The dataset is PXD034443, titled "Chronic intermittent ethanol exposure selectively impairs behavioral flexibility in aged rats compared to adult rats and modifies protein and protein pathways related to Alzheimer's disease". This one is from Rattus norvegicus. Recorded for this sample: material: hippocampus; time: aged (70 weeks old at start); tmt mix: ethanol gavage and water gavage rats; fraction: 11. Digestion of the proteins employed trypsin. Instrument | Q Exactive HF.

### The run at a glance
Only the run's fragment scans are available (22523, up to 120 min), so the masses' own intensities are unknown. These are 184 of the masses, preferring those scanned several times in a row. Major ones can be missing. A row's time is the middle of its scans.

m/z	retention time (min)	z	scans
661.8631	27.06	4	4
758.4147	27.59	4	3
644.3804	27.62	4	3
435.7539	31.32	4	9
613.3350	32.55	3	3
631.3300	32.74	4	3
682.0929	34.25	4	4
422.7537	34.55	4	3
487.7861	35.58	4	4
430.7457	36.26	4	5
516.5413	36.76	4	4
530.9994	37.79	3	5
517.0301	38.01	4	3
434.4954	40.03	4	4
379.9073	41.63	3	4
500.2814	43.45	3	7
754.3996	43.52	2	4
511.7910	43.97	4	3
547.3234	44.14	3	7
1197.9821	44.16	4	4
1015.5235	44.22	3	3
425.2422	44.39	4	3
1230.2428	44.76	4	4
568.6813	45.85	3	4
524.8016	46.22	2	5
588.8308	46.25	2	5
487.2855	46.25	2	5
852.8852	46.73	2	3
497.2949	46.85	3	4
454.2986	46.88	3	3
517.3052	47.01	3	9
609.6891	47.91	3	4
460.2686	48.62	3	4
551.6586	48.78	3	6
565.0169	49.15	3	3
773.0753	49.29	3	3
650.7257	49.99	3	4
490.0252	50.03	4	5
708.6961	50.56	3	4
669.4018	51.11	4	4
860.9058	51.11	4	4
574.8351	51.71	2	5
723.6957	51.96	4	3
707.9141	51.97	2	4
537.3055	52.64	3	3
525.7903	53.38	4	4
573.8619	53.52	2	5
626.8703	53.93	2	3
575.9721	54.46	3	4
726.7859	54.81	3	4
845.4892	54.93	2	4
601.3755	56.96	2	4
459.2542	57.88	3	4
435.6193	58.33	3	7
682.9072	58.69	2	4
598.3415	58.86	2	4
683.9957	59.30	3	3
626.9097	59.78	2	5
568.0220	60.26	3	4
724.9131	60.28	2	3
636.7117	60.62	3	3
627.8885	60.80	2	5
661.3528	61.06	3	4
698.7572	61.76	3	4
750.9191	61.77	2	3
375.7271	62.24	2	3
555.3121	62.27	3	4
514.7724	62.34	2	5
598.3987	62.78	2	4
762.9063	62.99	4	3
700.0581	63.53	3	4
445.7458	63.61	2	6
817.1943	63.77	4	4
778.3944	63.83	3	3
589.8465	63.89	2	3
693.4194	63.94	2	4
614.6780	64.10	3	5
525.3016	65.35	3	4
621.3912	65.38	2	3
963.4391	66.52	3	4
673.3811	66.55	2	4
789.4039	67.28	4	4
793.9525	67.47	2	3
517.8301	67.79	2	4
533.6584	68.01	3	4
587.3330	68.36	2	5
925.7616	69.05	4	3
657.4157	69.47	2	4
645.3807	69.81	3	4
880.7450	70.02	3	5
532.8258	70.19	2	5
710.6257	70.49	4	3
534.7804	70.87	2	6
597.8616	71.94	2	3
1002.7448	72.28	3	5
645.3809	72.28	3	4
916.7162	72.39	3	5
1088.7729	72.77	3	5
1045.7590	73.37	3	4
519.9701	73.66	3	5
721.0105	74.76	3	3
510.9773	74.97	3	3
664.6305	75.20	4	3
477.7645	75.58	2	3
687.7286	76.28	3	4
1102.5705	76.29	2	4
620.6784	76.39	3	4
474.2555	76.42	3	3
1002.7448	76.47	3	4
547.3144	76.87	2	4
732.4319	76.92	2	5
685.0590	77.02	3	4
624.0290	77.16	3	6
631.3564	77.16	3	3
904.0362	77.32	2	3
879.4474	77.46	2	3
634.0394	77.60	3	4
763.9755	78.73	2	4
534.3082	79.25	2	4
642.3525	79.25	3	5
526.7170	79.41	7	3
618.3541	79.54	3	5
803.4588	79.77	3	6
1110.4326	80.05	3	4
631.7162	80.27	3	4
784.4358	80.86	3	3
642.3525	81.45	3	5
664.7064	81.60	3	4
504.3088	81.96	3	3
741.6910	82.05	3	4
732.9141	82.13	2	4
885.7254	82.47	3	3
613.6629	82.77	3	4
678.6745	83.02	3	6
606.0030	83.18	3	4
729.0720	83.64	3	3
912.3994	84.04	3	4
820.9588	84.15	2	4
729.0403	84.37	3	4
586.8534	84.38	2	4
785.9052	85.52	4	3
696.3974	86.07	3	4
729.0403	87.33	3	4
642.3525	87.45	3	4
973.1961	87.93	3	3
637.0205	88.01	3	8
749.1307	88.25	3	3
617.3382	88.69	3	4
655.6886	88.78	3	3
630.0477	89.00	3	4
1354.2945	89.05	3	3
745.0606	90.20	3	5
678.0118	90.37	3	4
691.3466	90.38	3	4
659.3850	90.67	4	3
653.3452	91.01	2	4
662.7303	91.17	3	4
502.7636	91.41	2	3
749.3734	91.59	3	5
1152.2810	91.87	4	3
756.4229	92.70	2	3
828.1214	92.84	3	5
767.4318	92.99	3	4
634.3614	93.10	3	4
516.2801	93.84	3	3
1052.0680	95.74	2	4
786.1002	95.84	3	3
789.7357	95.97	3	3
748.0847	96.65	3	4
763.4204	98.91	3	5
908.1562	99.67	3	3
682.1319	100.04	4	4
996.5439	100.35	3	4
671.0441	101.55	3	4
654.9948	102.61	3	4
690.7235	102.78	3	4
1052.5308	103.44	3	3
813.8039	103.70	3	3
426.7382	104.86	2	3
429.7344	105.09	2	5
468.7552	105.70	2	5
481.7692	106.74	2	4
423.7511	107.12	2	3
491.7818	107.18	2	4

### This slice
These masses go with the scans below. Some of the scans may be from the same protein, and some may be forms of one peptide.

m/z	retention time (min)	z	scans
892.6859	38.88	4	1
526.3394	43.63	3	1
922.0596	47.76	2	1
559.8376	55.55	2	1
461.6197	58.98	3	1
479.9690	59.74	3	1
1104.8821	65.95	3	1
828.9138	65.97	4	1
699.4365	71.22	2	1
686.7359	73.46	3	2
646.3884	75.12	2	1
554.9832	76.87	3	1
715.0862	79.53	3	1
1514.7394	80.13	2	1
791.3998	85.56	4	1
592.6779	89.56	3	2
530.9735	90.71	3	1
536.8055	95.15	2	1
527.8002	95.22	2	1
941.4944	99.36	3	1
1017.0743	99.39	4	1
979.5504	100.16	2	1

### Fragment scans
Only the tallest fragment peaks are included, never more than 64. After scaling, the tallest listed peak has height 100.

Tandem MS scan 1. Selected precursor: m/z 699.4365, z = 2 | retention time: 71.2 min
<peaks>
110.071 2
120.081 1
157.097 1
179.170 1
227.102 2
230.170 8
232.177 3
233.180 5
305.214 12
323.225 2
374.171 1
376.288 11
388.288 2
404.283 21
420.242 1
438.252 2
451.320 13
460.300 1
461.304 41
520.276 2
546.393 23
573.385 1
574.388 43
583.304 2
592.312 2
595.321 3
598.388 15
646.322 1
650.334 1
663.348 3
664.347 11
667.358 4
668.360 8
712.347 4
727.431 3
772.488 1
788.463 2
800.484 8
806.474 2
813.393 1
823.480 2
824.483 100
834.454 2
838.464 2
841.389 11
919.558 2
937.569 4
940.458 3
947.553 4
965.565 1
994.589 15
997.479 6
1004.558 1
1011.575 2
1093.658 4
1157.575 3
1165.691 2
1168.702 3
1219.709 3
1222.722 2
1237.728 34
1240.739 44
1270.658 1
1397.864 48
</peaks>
Likeliest peptide: [TMTpro]-VGIPEFK[TMTpro] [0.99]
Matched peaks:
- 451.320: y1+
- 598.388: y2+
- 727.431: y3+
- 824.483: y4+
- 937.569: y5+
- 994.589: y6+
- 404.283: b1+
- 461.304: b2+
- 574.388: b3+
- 800.484: b5+
- 947.553: b6+
- 806.474: y4-H2O+
- 919.558: y5-H2O+
- 376.288: a1+
- 546.393: a3+
- 772.488: a5+
- 1397.864: precursor+
- 227.102: PE internal
- 374.171: PEF internal
- 120.081: F immonium
- 305.214: intact tag

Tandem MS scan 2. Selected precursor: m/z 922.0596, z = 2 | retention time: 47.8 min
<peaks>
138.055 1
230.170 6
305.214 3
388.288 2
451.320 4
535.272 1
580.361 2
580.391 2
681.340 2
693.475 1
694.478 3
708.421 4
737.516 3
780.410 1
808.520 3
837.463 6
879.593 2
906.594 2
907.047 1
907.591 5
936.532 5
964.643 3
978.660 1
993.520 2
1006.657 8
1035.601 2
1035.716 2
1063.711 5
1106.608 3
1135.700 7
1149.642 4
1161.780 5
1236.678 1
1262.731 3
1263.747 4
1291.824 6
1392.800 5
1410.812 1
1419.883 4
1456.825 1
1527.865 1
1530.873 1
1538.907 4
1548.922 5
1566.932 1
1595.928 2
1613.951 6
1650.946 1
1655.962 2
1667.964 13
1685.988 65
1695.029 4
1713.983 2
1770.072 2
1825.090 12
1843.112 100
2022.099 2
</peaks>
Likeliest peptide: [TMTpro]-K[TMTpro]IYLDEK[TMTpro], carrying a sodium ion in place of a proton (+21.982 Da) at an undetermined site [0.40]; something else [0.60]
Matched peaks:
- 451.320: y1+
- 580.361: y2+
- 993.520: y5+
- 1106.608: y6+
- 737.516: b1+
- 1263.747: b5+
- 1392.800: b6+
- 1843.112: precursor+
- 305.214: intact tag

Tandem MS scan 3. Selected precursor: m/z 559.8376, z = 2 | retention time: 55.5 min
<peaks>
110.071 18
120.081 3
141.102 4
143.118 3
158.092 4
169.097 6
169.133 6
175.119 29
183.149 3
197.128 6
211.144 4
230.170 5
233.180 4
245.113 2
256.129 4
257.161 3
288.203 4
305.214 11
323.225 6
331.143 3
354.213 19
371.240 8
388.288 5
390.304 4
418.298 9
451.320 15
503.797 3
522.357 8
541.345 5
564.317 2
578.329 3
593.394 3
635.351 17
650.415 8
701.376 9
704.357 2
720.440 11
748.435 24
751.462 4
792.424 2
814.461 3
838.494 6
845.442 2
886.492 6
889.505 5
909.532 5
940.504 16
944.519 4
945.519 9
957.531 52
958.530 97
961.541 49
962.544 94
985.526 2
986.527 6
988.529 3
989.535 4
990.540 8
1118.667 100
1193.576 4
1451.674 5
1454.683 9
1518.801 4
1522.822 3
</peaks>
Likeliest peptide: [TMTpro]-IC[Carbamidomethyl]GLPVR [0.99]
Matched peaks:
- 175.119: y1+
- 371.240: y3+
- 541.345: y5+
- 701.376: y6+
- 418.298: b1+
- 578.329: b2+
- 635.351: b3+
- 748.435: b4+
- 158.092: y1-NH3+
- 257.161: y2-NH3+
- 354.213: y3-NH3+
- 390.304: a1+
- 720.440: a4+
- 1118.667: precursor+
- 305.214: intact tag

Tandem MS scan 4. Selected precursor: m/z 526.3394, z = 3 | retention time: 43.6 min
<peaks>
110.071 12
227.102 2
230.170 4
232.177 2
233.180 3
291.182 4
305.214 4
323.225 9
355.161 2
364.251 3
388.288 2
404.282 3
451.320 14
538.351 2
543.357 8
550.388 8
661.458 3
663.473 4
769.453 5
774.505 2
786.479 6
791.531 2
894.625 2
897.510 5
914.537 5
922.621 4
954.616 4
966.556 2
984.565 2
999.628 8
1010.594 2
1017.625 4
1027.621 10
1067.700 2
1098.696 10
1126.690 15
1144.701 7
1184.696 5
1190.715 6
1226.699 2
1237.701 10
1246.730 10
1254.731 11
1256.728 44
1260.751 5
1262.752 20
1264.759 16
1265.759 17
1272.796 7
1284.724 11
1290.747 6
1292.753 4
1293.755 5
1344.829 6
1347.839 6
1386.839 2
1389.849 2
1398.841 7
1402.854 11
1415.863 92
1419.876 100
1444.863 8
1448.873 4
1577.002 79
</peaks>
Likeliest peptide: [TMTpro]-VRPEQLVK[TMTpro] [0.90]
Matched peaks:
- 451.320: y1+
- 550.388: y2+
- 663.473: y3+
- 791.531: y4+
- 1017.625: y6+
- 404.282: b1+
- 786.479: b4+
- 914.537: b5+
- 1027.621: b6+
- 1126.690: b7+
- 774.505: y4-NH3+
- 543.357: b2-NH3+
- 769.453: b4-NH3+
- 897.510: b5-NH3+
- 1010.594: b6-NH3+
- 999.628: a6+
- 1098.696: a7+
- 1577.002: precursor+
- 305.214: intact tag

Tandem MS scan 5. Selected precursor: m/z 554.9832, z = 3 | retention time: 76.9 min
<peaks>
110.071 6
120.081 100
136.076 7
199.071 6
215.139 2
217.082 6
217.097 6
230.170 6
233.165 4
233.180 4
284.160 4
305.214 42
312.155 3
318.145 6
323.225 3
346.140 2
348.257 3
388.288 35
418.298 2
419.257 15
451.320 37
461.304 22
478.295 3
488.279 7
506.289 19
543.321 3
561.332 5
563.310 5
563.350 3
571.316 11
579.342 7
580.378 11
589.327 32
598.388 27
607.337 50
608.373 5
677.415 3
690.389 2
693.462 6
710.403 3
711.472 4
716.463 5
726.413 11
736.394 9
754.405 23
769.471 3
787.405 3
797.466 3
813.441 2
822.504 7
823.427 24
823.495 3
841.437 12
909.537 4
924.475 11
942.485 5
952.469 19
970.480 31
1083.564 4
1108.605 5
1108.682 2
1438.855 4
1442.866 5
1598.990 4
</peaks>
Likeliest peptide: not identified

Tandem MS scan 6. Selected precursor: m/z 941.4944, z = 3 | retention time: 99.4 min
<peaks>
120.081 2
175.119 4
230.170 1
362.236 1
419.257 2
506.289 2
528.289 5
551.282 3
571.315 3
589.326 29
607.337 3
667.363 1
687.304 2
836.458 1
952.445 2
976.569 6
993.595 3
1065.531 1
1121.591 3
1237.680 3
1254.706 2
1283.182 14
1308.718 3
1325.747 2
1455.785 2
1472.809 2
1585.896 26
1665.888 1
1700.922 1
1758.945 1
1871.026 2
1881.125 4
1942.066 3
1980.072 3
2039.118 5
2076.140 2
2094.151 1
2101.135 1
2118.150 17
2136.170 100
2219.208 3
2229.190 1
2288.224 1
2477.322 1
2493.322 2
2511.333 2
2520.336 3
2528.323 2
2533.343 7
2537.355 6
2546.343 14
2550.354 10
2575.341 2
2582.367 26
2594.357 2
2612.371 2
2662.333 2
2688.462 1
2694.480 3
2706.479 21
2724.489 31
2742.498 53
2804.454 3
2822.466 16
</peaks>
Likeliest peptide: [TMTpro]-GGST[Phospho]PPALGDLFAGGFPVLRPAGQR [0.99]
Matched peaks:
- 175.119: y1+
- 528.289: y5+
- 993.595: y9+
- 1254.706: y12+
- 1325.747: y13+
- 1472.809: y14+
- 1585.896: y15+
- 1700.922: y16+
- 1871.026: y18+
- 1942.066: y19+
- 2039.118: y20+
- 2136.170: y21+
- 362.236: b1+
- 419.257: b2+
- 506.289: b3+
- 687.304: b4+
- 952.445: b7+
- 1065.531: b8+
- 667.363: y6-NH3+
- 976.569: y9-NH3+
- 1237.680: y12-NH3+
- 1308.718: y13-NH3+
- 1455.785: y14-NH3+
- 2118.150: y21-H2O+
- 2219.208: y22-H3PO4+
- 589.326: b4-H3PO4+
- 2822.466: precursor+
- 551.282: PPALGD internal
- 120.081: F immonium

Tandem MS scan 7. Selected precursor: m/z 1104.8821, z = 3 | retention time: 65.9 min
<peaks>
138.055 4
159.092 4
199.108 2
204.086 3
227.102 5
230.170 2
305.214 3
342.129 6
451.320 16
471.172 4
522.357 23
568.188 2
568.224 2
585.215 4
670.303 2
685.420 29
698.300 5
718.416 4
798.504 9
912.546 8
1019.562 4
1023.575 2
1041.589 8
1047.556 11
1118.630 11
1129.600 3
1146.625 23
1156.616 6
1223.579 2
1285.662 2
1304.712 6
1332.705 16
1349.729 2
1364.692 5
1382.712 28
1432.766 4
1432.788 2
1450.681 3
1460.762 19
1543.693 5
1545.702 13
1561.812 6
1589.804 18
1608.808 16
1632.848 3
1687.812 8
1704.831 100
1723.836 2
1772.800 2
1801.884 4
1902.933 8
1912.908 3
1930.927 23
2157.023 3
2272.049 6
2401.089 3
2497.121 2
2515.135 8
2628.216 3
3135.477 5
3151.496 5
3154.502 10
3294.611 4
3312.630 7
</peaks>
Likeliest peptide: [TMTpro]-QREPTMVWQEDPEPEDENLYAK[TMTpro] [0.99]
Matched peaks:
- 451.320: y1+
- 522.357: y2+
- 685.420: y3+
- 798.504: y4+
- 912.546: y5+
- 1041.589: y6+
- 1156.616: y7+
- 1285.662: y8+
- 1382.712: y9+
- 1608.808: y11+
- 1723.836: y12+
- 718.416: b3+
- 1047.556: b6+
- 1146.625: b7+
- 1332.705: b8+
- 1460.762: b9+
- 1589.804: b10+
- 1704.831: b11+
- 1801.884: b12+
- 1930.927: b13+
- 2157.023: b15+
- 2272.049: b16+
- 2401.089: b17+
- 2515.135: b18+
- 2628.216: b19+
- 1023.575: y6-H2O+
- 1364.692: y9-H2O+
- 1129.600: b7-NH3+
- 1687.812: b11-NH3+
- 1912.908: b13-H2O+
- 2497.121: b18-H2O+
- 1019.562: a6+
- 1118.630: a7+
- 1304.712: a8+
- 1432.766: a9+
- 1561.812: a10+
- 1902.933: a13+
- 3312.630: precursor+
- 199.108: PT internal
- 227.102: EP internal
- 342.129: EDP internal
- 471.172: EDPE internal
- 568.224: PEPED internal
- 585.215: PEDEN internal
- 698.300: PEDENL internal
- 159.092: W immonium
- 305.214: intact tag

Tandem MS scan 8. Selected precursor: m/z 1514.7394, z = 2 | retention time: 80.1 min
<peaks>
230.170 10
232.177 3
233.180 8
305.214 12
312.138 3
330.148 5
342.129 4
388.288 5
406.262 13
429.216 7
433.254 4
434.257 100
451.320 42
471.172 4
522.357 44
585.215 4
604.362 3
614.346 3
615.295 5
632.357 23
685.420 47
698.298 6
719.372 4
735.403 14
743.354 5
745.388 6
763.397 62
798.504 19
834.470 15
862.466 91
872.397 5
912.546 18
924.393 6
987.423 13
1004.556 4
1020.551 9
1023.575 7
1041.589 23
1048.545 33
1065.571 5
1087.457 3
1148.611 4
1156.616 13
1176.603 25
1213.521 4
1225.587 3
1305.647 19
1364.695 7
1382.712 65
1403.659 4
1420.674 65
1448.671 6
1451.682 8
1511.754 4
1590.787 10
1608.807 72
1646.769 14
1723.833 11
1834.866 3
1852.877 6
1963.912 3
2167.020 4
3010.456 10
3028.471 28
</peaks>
Compared with scan 7, this peptide measures about 284.16 Da lighter. The peaks in common include that scan's y3+, y4+, y5+, y6+, y7+, y9+, y11+ and y12+. Moved by the same mass: that scan's b3+ to 434.257 (b1+ here), b6+ to 763.397 (b4+ here), b7+ to 862.466 (b5+ here), b8+ to 1048.545 (b6+ here), b9+ to 1176.603 (b7+ here).
Likeliest peptide: [TMTpro]-EPTMVWQEDPEPEDENLYAK[TMTpro] [0.99]
Matched peaks:
- 451.320: y1+
- 522.357: y2+
- 685.420: y3+
- 798.504: y4+
- 912.546: y5+
- 1041.589: y6+
- 1156.616: y7+
- 1382.712: y9+
- 1511.754: y10+
- 1608.807: y11+
- 1723.833: y12+
- 1852.877: y13+
- 2167.020: y15+
- 434.257: b1+
- 632.357: b3+
- 763.397: b4+
- 862.466: b5+
- 1048.545: b6+
- 1176.603: b7+
- 1305.647: b8+
- 1420.674: b9+
- 1646.769: b11+
- 1023.575: y6-H2O+
- 1364.695: y9-H2O+
- 1590.787: y11-H2O+
- 1834.866: y13-H2O+
- 1963.912: y14-NH3+
- 614.346: b3-H2O+
- 745.388: b4-H2O+
- 1403.659: b9-NH3+
- 406.262: a1+
- 604.362: a3+
- 735.403: a4+
- 834.470: a5+
- 1020.551: a6+
- 1148.611: a7+
- 3028.471: precursor+
- 312.138: PTM-H2O internal
- 330.148: PTM internal
- 342.129: EDP internal
- 429.216: PTMV internal
- 471.172: EDPE internal
- 585.215: PEDEN internal
- 615.295: PTMVW internal
- 698.298: PEDENL internal
- 743.354: PTMVWQ internal
- 305.214: intact tag

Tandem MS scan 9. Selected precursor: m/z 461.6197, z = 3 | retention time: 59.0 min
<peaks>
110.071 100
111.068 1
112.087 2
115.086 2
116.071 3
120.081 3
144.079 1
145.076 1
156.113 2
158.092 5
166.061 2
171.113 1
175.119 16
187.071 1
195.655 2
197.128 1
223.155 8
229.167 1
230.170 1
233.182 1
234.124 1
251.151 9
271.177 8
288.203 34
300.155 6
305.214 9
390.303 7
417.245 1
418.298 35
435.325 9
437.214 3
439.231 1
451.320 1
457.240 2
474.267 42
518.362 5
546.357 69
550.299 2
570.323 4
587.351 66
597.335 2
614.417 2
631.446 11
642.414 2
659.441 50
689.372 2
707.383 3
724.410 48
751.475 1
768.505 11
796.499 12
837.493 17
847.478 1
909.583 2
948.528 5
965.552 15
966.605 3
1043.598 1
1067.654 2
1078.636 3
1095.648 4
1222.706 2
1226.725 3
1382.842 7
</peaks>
Likeliest peptide: [TMTpro]-LQLHLGEIR [0.99]
Matched peaks:
- 175.119: y1+
- 288.203: y2+
- 417.245: y3+
- 474.267: y4+
- 587.351: y5+
- 724.410: y6+
- 837.493: y7+
- 965.552: y8+
- 418.298: b1+
- 546.357: b2+
- 659.441: b3+
- 796.499: b4+
- 909.583: b5+
- 966.605: b6+
- 1095.648: b7+
- 158.092: y1-NH3+
- 271.177: y2-NH3+
- 457.240: y4-NH3+
- 570.323: y5-NH3+
- 707.383: y6-NH3+
- 948.528: y8-NH3+
- 642.414: b3-NH3+
- 390.303: a1+
- 518.362: a2+
- 631.446: a3+
- 768.505: a4+
- 1067.654: a7+
- 1382.842: precursor+
- 171.113: LG internal
- 187.071: GE internal
- 223.155: LH-CO internal
- 251.151: LH internal
- 300.155: LGE internal
- 437.214: HLGE internal
- 110.071: H immonium
- 112.087: R-NH3 immonium
- 305.214: intact tag

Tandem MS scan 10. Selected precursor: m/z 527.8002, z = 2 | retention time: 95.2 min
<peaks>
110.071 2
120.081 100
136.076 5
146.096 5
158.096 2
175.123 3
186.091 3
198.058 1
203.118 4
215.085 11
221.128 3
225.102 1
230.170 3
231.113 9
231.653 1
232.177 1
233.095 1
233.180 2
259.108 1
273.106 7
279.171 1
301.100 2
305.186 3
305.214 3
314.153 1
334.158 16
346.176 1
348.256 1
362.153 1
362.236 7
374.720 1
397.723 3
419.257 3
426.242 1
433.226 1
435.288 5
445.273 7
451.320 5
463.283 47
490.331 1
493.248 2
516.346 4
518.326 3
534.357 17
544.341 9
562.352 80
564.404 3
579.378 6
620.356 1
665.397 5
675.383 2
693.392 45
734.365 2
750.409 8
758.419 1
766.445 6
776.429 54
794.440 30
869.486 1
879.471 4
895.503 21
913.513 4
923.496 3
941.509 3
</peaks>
Likeliest peptide: [TMTpro]-GTVMT[Dehydrated]FL [0.65]; something else [0.35]
Matched peaks:
- 279.171: y2+
- 493.248: y4+
- 362.236: b1+
- 463.283: b2+
- 562.352: b3+
- 693.392: b4+
- 776.429: b5+
- 923.496: b6+
- 445.273: b2-H2O+
- 544.341: b3-H2O+
- 675.383: b4-H2O+
- 758.419: b5-H2O+
- 435.288: a2+
- 534.357: a3+
- 665.397: a4+
- 895.503: a6+
- 203.118: T[Dehydrated]F-CO internal
- 215.085: MT[Dehydrated] internal
- 231.113: T[Dehydrated]F internal
- 314.153: VMT[Dehydrated] internal
- 362.153: MT[Dehydrated]F internal
- 120.081: F immonium
- 305.214: intact tag

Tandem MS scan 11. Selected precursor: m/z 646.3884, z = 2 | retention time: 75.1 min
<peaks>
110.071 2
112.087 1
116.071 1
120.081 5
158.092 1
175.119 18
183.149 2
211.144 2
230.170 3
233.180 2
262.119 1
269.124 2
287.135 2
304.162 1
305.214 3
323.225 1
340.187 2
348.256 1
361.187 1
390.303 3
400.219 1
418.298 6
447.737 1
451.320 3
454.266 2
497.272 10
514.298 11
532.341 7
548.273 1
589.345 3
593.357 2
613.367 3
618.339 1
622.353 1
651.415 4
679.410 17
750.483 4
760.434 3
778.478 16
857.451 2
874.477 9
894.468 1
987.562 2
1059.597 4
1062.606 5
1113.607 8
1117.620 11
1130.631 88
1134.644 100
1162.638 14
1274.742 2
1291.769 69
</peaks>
Likeliest peptide: [TMTpro]-LNFVPLER [0.99]
Matched peaks:
- 175.119: y1+
- 304.162: y2+
- 514.298: y4+
- 613.367: y5+
- 760.434: y6+
- 874.477: y7+
- 418.298: b1+
- 532.341: b2+
- 679.410: b3+
- 778.478: b4+
- 158.092: y1-NH3+
- 287.135: y2-NH3+
- 400.219: y3-NH3+
- 497.272: y4-NH3+
- 857.451: y7-NH3+
- 390.303: a1+
- 651.415: a3+
- 750.483: a4+
- 1291.769: precursor+
- 340.187: PLE internal
- 361.187: NFV internal
- 112.087: R-NH3 immonium
- 120.081: F immonium
- 305.214: intact tag

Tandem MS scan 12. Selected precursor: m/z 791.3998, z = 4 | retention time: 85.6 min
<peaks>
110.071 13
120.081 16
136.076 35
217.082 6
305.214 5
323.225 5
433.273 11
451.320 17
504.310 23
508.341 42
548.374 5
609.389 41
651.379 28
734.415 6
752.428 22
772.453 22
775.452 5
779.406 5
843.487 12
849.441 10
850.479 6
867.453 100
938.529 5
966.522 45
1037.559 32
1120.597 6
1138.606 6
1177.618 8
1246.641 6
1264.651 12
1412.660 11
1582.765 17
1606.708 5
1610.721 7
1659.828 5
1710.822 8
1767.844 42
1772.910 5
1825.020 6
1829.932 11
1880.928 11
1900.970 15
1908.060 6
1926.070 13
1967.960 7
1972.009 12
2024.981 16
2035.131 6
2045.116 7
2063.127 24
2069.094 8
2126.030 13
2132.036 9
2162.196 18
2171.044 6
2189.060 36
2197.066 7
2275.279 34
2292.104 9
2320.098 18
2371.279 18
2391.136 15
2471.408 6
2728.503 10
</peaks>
Likeliest peptide: not identified

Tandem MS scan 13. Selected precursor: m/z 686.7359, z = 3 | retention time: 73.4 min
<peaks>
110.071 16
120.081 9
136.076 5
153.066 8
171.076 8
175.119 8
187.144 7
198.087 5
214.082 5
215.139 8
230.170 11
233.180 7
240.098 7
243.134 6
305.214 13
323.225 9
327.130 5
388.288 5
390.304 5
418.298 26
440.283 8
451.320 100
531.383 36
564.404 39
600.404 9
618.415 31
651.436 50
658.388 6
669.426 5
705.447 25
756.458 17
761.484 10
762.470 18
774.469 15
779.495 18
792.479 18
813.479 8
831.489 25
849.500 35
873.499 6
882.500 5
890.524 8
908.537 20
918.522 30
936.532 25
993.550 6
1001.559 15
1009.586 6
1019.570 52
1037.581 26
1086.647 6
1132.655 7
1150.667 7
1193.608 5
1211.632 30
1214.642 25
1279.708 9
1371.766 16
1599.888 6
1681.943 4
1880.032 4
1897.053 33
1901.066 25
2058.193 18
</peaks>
Likeliest peptide: [TMTpro]-LLSSSGSTLEQSIK[TMTpro] [0.99]
Matched peaks:
- 451.320: y1+
- 564.404: y2+
- 651.436: y3+
- 779.495: y4+
- 908.537: y5+
- 418.298: b1+
- 531.383: b2+
- 618.415: b3+
- 705.447: b4+
- 792.479: b5+
- 849.500: b6+
- 936.532: b7+
- 1037.581: b8+
- 1150.667: b9+
- 1279.708: b10+
- 761.484: y4-H2O+
- 762.470: y4-NH3+
- 890.524: y5-H2O+
- 600.404: b3-H2O+
- 774.469: b5-H2O+
- 831.489: b6-H2O+
- 918.522: b7-H2O+
- 1019.570: b8-H2O+
- 1132.655: b9-H2O+
- 390.304: a1+
- 1009.586: a8+
- 2058.193: precursor+
- 187.144: TL-CO internal
- 215.139: TL internal
- 243.134: LE internal
- 305.214: intact tag

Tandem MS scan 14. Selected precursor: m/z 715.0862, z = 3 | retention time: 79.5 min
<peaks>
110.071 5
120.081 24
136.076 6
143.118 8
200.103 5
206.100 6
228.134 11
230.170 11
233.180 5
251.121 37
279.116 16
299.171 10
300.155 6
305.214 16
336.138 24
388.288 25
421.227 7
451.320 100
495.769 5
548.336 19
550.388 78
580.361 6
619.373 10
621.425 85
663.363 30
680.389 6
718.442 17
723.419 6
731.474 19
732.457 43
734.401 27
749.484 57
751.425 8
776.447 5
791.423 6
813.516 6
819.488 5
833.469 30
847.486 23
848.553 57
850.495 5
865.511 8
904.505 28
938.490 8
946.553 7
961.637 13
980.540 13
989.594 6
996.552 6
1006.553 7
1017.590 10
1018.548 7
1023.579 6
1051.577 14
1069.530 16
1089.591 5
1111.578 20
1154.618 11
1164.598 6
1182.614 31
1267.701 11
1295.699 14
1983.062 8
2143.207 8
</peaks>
Likeliest peptide: MFGIDK[TMTpro]DAIVQAVK[TMTpro] [0.99]
Matched peaks:
- 451.320: y1+
- 550.388: y2+
- 621.425: y3+
- 749.484: y4+
- 848.553: y5+
- 961.637: y6+
- 279.116: b2+
- 336.138: b3+
- 996.552: b6+
- 1111.578: b7+
- 1182.614: b8+
- 1295.699: b9+
- 731.474: y4-H2O+
- 732.457: y4-NH3+
- 1164.598: b8-H2O+
- 251.121: a2+
- 1154.618: a8+
- 1267.701: a9+
- 200.103: QA internal
- 228.134: VQ internal
- 299.171: VQA internal
- 300.155: DAI internal
- 548.336: DK[TMTpro] internal
- 619.373: K[TMTpro]DA internal
- 663.363: DK[TMTpro]D internal
- 718.442: GIDK[TMTpro] internal
- 734.401: DK[TMTpro]DA internal
- 776.447: IDK[TMTpro]D internal
- 120.081: F immonium
- 305.214: intact tag

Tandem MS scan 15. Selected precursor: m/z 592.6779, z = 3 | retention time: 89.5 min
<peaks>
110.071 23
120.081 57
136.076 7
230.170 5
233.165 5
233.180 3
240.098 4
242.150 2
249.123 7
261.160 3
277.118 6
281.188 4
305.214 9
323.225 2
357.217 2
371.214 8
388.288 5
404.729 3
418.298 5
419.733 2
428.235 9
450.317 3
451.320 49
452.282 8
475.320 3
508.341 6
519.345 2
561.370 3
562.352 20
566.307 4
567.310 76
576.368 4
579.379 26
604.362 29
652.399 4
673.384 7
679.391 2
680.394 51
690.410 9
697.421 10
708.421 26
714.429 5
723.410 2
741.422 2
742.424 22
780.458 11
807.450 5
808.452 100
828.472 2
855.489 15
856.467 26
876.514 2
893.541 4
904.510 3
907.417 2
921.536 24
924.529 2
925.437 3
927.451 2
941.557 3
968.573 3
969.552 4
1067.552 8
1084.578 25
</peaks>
Likeliest peptide: [TMTpro]-FDLQLFEQK[TMTpro] [0.99]
Matched peaks:
- 451.320: y1+
- 579.379: y2+
- 708.421: y3+
- 855.489: y4+
- 968.573: y5+
- 452.282: b1+
- 567.310: b2+
- 680.394: b3+
- 808.452: b4+
- 921.536: b5+
- 561.370: y2-H2O+
- 562.352: y2-NH3+
- 690.410: y3-H2O+
- 419.733: y4-NH3++
- 904.510: b5-NH3+
- 652.399: a3+
- 780.458: a4+
- 893.541: a5+
- 233.165: LF-CO internal
- 242.150: LQ internal
- 249.123: FE-CO internal
- 261.160: LF internal
- 277.118: FE internal
- 120.081: F immonium
- 305.214: intact tag

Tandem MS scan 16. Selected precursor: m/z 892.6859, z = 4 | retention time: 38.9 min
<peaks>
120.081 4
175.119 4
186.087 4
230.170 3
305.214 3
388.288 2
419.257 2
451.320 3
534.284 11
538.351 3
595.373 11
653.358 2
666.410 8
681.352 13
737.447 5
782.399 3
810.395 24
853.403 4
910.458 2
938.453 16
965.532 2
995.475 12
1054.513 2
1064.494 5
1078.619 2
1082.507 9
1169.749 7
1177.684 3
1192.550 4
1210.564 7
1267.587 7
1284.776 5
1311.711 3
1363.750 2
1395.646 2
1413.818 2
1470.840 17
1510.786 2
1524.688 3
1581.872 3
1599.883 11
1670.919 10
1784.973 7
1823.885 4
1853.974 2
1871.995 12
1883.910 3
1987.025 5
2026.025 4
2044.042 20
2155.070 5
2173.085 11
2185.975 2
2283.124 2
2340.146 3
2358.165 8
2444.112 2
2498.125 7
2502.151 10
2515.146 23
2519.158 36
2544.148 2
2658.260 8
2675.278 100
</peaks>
Likeliest peptide: [TMTpro]-NDFEQGSQGQEGDSNAEGEDK[TMTpro]AAGSK[TMTpro] [0.99]
Matched peaks:
- 451.320: y1+
- 538.351: y2+
- 595.373: y3+
- 666.410: y4+
- 737.447: y5+
- 1169.749: y6+
- 1284.776: y7+
- 1413.818: y8+
- 1470.840: y9+
- 1599.883: y10+
- 1670.919: y11+
- 1784.973: y12+
- 1871.995: y13+
- 1987.025: y14+
- 2044.042: y15+
- 2173.085: y16+
- 2358.165: y18+
- 419.257: b1+
- 534.284: b2+
- 681.352: b3+
- 810.395: b4+
- 938.453: b5+
- 995.475: b6+
- 1082.507: b7+
- 1210.564: b8+
- 1267.587: b9+
- 1395.646: b10+
- 1524.688: b11+
- 1581.872: y10-H2O+
- 1853.974: y13-H2O+
- 2026.025: y15-H2O+
- 2155.070: y16-H2O+
- 2283.124: y17-H2O+
- 2340.146: y18-H2O+
- 1064.494: b7-H2O+
- 1192.550: b8-H2O+
- 653.358: a3+
- 782.399: a4+
- 910.458: a5+
- 1054.513: a7+
- 186.087: QG internal
- 120.081: F immonium
- 305.214: intact tag

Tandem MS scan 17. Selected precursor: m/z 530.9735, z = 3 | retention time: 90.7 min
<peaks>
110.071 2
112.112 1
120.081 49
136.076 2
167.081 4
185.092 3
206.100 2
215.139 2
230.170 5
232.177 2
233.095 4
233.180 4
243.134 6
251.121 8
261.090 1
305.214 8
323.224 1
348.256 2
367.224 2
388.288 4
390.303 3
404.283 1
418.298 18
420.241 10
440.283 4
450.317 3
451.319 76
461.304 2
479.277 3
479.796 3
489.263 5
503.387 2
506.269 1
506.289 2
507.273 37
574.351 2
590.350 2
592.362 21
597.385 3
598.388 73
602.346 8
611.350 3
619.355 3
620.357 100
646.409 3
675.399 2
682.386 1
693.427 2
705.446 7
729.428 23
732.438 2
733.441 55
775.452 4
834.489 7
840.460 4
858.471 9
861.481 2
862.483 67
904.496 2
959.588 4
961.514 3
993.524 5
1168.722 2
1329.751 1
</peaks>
Likeliest peptide: [TMTpro]-DSLLEMFK[TMTpro] [0.99]
Matched peaks:
- 451.319: y1+
- 598.388: y2+
- 729.428: y3+
- 858.471: y4+
- 420.241: b1+
- 507.273: b2+
- 620.357: b3+
- 733.441: b4+
- 862.483: b5+
- 993.524: b6+
- 840.460: y4-H2O+
- 489.263: b2-H2O+
- 602.346: b3-H2O+
- 479.277: a2+
- 592.362: a3+
- 705.446: a4+
- 834.489: a5+
- 215.139: LE-CO internal
- 233.095: EM-CO internal
- 243.134: LE internal
- 261.090: EM internal
- 120.081: F immonium
- 305.214: intact tag

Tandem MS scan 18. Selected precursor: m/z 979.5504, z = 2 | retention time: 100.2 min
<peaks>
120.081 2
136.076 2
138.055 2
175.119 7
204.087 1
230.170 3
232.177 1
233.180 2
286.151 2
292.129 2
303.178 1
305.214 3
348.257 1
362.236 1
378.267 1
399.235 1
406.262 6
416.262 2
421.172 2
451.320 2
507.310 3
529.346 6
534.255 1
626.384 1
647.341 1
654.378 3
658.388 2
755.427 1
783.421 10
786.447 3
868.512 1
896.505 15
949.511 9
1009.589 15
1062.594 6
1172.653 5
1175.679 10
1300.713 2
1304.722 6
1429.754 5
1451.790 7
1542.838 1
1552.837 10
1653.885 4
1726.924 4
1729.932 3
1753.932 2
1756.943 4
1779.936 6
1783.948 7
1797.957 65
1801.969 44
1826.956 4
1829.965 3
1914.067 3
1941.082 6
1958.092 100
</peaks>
Likeliest peptide: [TMTpro]-TTFELIYQELLQR [0.99]
Matched peaks:
- 175.119: y1+
- 303.178: y2+
- 416.262: y3+
- 529.346: y4+
- 658.388: y5+
- 786.447: y6+
- 949.511: y7+
- 1062.594: y8+
- 1175.679: y9+
- 1304.722: y10+
- 1451.790: y11+
- 1552.837: y12+
- 406.262: b1+
- 507.310: b2+
- 654.378: b3+
- 783.421: b4+
- 896.505: b5+
- 1009.589: b6+
- 1172.653: b7+
- 1300.713: b8+
- 1429.754: b9+
- 1542.838: b10+
- 286.151: y2-NH3+
- 399.235: y3-NH3+
- 378.267: a1+
- 626.384: a3+
- 755.427: a4+
- 868.512: a5+
- 1958.092: precursor+
- 421.172: YQE internal
- 534.255: IYQE internal
- 120.081: F immonium
- 136.076: Y immonium
- 305.214: intact tag

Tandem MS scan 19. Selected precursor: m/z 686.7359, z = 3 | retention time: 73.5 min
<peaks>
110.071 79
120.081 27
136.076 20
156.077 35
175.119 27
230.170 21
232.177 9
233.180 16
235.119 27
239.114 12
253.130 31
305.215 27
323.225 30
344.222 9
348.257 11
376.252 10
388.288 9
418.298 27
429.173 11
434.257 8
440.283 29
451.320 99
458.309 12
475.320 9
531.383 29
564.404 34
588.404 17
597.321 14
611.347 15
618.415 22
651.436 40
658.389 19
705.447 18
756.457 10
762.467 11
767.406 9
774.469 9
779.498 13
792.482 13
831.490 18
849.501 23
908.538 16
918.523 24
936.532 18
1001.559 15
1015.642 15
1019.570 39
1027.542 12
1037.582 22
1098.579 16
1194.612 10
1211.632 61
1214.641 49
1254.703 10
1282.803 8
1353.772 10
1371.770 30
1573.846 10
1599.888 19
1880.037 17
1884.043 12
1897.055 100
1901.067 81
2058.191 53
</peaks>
Same precursor as scan 13 and at about the same time. Recurring here: scan 13's b6+, b7+, b8+, y1+, y2+, y3+, y4+ and y5+.
Likeliest peptide: [TMTpro]-LLSSSGSTLEQSIK[TMTpro] [0.99]
Matched peaks:
- 451.320: y1+
- 564.404: y2+
- 651.436: y3+
- 779.498: y4+
- 908.538: y5+
- 418.298: b1+
- 531.383: b2+
- 618.415: b3+
- 705.447: b4+
- 792.482: b5+
- 849.501: b6+
- 936.532: b7+
- 1037.582: b8+
- 762.467: y4-NH3+
- 774.469: b5-H2O+
- 831.490: b6-H2O+
- 918.523: b7-H2O+
- 1019.570: b8-H2O+
- 2058.191: precursor+
- 305.215: intact tag

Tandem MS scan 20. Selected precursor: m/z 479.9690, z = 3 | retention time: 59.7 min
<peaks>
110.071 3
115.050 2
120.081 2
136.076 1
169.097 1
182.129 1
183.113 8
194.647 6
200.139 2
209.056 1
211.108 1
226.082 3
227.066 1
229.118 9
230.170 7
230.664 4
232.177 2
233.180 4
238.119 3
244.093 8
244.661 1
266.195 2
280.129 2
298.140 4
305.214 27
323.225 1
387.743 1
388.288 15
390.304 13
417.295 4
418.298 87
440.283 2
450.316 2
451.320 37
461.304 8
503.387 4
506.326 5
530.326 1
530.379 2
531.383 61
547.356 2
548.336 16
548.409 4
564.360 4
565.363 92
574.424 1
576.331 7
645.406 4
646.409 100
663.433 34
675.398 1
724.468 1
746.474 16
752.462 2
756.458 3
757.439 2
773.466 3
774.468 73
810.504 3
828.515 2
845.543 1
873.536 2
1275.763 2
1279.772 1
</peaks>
Likeliest peptide: [TMTpro]-LLDQVNK[TMTpro] [0.99]
Matched peaks:
- 451.320: y1+
- 565.363: y2+
- 418.298: b1+
- 531.383: b2+
- 646.409: b3+
- 774.468: b4+
- 873.536: b5+
- 547.356: y2-H2O+
- 548.336: y2-NH3+
- 756.458: b4-H2O+
- 757.439: b4-NH3+
- 390.304: a1+
- 503.387: a2+
- 746.474: a4+
- 845.543: a5+
- 229.118: LD internal
- 244.093: DQ internal
- 305.214: intact tag

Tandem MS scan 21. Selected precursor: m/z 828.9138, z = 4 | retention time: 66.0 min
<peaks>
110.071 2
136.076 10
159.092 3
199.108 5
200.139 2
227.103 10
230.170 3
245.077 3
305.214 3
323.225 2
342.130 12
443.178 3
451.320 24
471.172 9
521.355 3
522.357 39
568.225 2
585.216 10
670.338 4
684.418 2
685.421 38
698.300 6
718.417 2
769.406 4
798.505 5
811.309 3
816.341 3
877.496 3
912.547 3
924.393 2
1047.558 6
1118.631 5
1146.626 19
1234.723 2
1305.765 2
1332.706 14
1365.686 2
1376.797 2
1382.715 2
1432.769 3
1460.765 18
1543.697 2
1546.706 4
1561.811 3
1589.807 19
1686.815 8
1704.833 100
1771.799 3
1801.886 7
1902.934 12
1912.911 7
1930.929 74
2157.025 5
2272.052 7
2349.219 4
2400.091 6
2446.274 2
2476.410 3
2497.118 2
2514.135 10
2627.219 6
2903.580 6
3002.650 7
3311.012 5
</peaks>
Same neutral mass as scan 7, in a different charge state and at about the same time. The peaks in common include that scan's b15+, b16+, y1+, y2+, y3+, y4+, y5+ and y9+.
Likeliest peptide: [TMTpro]-QREPTMVWQEDPEPEDENLYAK[TMTpro] [0.99]
Matched peaks:
- 451.320: y1+
- 522.357: y2+
- 685.421: y3+
- 798.505: y4+
- 912.547: y5+
- 1382.715: y9+
- 718.417: b3+
- 1047.558: b6+
- 1146.626: b7+
- 1332.706: b8+
- 1460.765: b9+
- 1589.807: b10+
- 1704.833: b11+
- 1801.886: b12+
- 1930.929: b13+
- 2157.025: b15+
- 2272.052: b16+
- 1365.686: y9-NH3+
- 1686.815: b11-H2O+
- 1912.911: b13-H2O+
- 2497.118: b18-H2O+
- 1118.631: a7+
- 1432.769: a9+
- 1561.811: a10+
- 1902.934: a13+
- 199.108: PT internal
- 227.103: EP internal
- 245.077: ED internal
- 342.130: EDP internal
- 471.172: EDPE internal
- 568.225: PEPED internal
- 585.216: PEDEN internal
- 698.300: PEDENL internal
- 136.076: Y immonium
- 159.092: W immonium
- 305.214: intact tag

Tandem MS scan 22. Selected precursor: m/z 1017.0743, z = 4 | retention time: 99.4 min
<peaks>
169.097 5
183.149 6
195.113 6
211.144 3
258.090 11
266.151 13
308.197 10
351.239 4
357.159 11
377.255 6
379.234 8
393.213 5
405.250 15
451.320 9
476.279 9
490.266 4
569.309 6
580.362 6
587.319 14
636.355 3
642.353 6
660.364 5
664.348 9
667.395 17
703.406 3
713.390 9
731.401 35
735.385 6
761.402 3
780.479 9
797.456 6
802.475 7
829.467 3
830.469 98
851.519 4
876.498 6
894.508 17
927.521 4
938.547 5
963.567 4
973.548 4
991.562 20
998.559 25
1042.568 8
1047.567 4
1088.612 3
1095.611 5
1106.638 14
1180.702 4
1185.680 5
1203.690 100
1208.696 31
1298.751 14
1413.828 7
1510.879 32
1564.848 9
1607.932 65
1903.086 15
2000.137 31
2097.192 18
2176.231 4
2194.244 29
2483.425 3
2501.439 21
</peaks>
Likeliest peptide: [TMTpro]-GNPSAVPAPIPC[Carbamidomethyl]VPPLPPPPPTPPPLPPASALSEK[TMTpro] [0.99]
Matched peaks:
- 451.320: y1+
- 580.362: y2+
- 667.395: y3+
- 780.479: y4+
- 851.519: y5+
- 938.547: y6+
- 1106.638: y8+
- 1203.690: y9+
- 1413.828: y11+
- 1510.879: y12+
- 1607.932: y13+
- 1903.086: y16+
- 2000.137: y17+
- 2097.192: y18+
- 2194.244: y19+
- 2501.439: y22+
- 476.279: b2+
- 660.364: b4+
- 731.401: b5+
- 830.469: b6+
- 927.521: b7+
- 998.559: b8+
- 1095.611: b9+
- 1208.696: b10+
- 1564.848: b13+
- 1185.680: y9-H2O+
- 894.508: y15-H2O++
- 2176.231: y19-H2O+
- 2483.425: y22-H2O+
- 642.353: b4-H2O+
- 713.390: b5-H2O+
- 703.406: a5+
- 802.475: a6+
- 1180.702: a10+
- 169.097: PA internal
- 183.149: PI-CO internal
- 195.113: PP internal
- 211.144: PI internal
- 258.090: PC[Carbamidomethyl] internal
- 266.151: PAP internal
- 308.197: PIP internal
- 357.159: PC[Carbamidomethyl]V internal
- 379.234: PAPI internal
- 393.213: PPPT internal
- 405.250: PPLP internal
- 490.266: PPPPT internal
- 587.319: PPPPPT internal
- 664.348: PIPC[Carbamidomethyl]VP internal

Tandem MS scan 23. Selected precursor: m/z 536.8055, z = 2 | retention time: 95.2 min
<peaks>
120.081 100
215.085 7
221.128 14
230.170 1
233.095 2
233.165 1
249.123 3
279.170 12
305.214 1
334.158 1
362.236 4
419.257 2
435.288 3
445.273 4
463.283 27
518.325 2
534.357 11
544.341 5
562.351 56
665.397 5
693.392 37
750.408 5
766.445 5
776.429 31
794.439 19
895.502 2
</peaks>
Likeliest peptide: [TMTpro]-GTVMTFL [0.99]
Matched peaks:
- 279.170: y2+
- 362.236: b1+
- 463.283: b2+
- 562.351: b3+
- 693.392: b4+
- 794.439: b5+
- 445.273: b2-H2O+
- 544.341: b3-H2O+
- 776.429: b5-H2O+
- 435.288: a2+
- 534.357: a3+
- 665.397: a4+
- 766.445: a5+
- 215.085: MT-H2O internal
- 221.128: TF-CO internal
- 233.095: MT internal
- 249.123: TF internal
- 120.081: F immonium
- 305.214: intact tag

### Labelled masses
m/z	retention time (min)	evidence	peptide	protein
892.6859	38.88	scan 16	[TMTpro]-NDFEQGSQGQEGDSNAEGEDK[TMTpro]AAGSK[TMTpro]	Sparcl1
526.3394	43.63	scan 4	[TMTpro]-VRPEQLVK[TMTpro]	Itih4
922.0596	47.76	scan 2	[TMTpro]-K[TMTpro]IYLDEK[TMTpro], carrying a sodium ion in place of a proton (+21.982 Da) at an undetermined site (only a guess)	Sparcl1, if the peptide is right
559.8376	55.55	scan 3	[TMTpro]-IC[Carbamidomethyl]GLPVR	Gpc5
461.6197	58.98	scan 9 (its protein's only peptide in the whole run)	[TMTpro]-LQLHLGEIR	Ccdc85a (rests on one peptide)
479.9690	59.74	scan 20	[TMTpro]-LLDQVNK[TMTpro]	Gpc5
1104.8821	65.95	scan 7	[TMTpro]-QREPTMVWQEDPEPEDENLYAK[TMTpro]	Ndufb11
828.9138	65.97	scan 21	[TMTpro]-QREPTMVWQEDPEPEDENLYAK[TMTpro]	Ndufb11
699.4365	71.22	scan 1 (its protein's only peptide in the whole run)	[TMTpro]-VGIPEFK[TMTpro]	Cpm (rests on one peptide)
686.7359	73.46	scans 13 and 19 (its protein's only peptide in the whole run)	[TMTpro]-LLSSSGSTLEQSIK[TMTpro]	Tmem67 (rests on one peptide)
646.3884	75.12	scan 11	[TMTpro]-LNFVPLER	Nrdc
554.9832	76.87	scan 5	no label	-
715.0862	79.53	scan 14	MFGIDK[TMTpro]DAIVQAVK[TMTpro]	Tkt
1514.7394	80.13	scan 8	[TMTpro]-EPTMVWQEDPEPEDENLYAK[TMTpro]	Ndufb11
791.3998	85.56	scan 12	no label	-
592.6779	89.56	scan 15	[TMTpro]-FDLQLFEQK[TMTpro]	Itsn2
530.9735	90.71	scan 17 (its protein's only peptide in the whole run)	[TMTpro]-DSLLEMFK[TMTpro]	Tars3 (rests on one peptide)
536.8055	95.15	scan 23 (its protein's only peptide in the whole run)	[TMTpro]-GTVMTFL	Ddt (rests on one peptide)
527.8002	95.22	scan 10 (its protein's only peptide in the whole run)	[TMTpro]-GTVMT[Dehydrated]FL (uncertain)	Ddt, if the peptide is right (rests on one peptide)
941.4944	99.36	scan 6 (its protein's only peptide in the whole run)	[TMTpro]-GGST[Phospho]PPALGDLFAGGFPVLRPAGQR	Wipf3 (rests on one peptide)
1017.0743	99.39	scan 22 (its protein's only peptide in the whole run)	[TMTpro]-GNPSAVPAPIPC[Carbamidomethyl]VPPLPPPPPTPPPLPPASALSEK[TMTpro]	Wipf3 (rests on one peptide)
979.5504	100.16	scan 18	[TMTpro]-TTFELIYQELLQR	Itih4

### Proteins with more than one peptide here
- Scans 3 and 20: 2 peptides of Glypican 5 (Gpc5, A0ABK0LRH5). These scans cover residues 410-423 of its 645 residues.
- Scans 4 and 18: 2 peptides of Inter alpha-trypsin inhibitor, heavy chain 4 (Itih4, F7EYF5). These scans cover residues 140-152 and 163-170 of its 933 residues.
- Scans 6 and 22: 2 peptides of WAS/WASL-interacting protein family member 3 (Wipf3, Q9Z0G8). These scans cover residues 92-116 and 216-250 of its 485 residues.
- Scans 7, 8 and 21: 2 peptides of NADH dehydrogenase [ubiquinone] 1 beta subcomplex subunit 11, mitochondrial (Ndufb11, A6JZT7). These scans cover residues 46-67 of its 151 residues.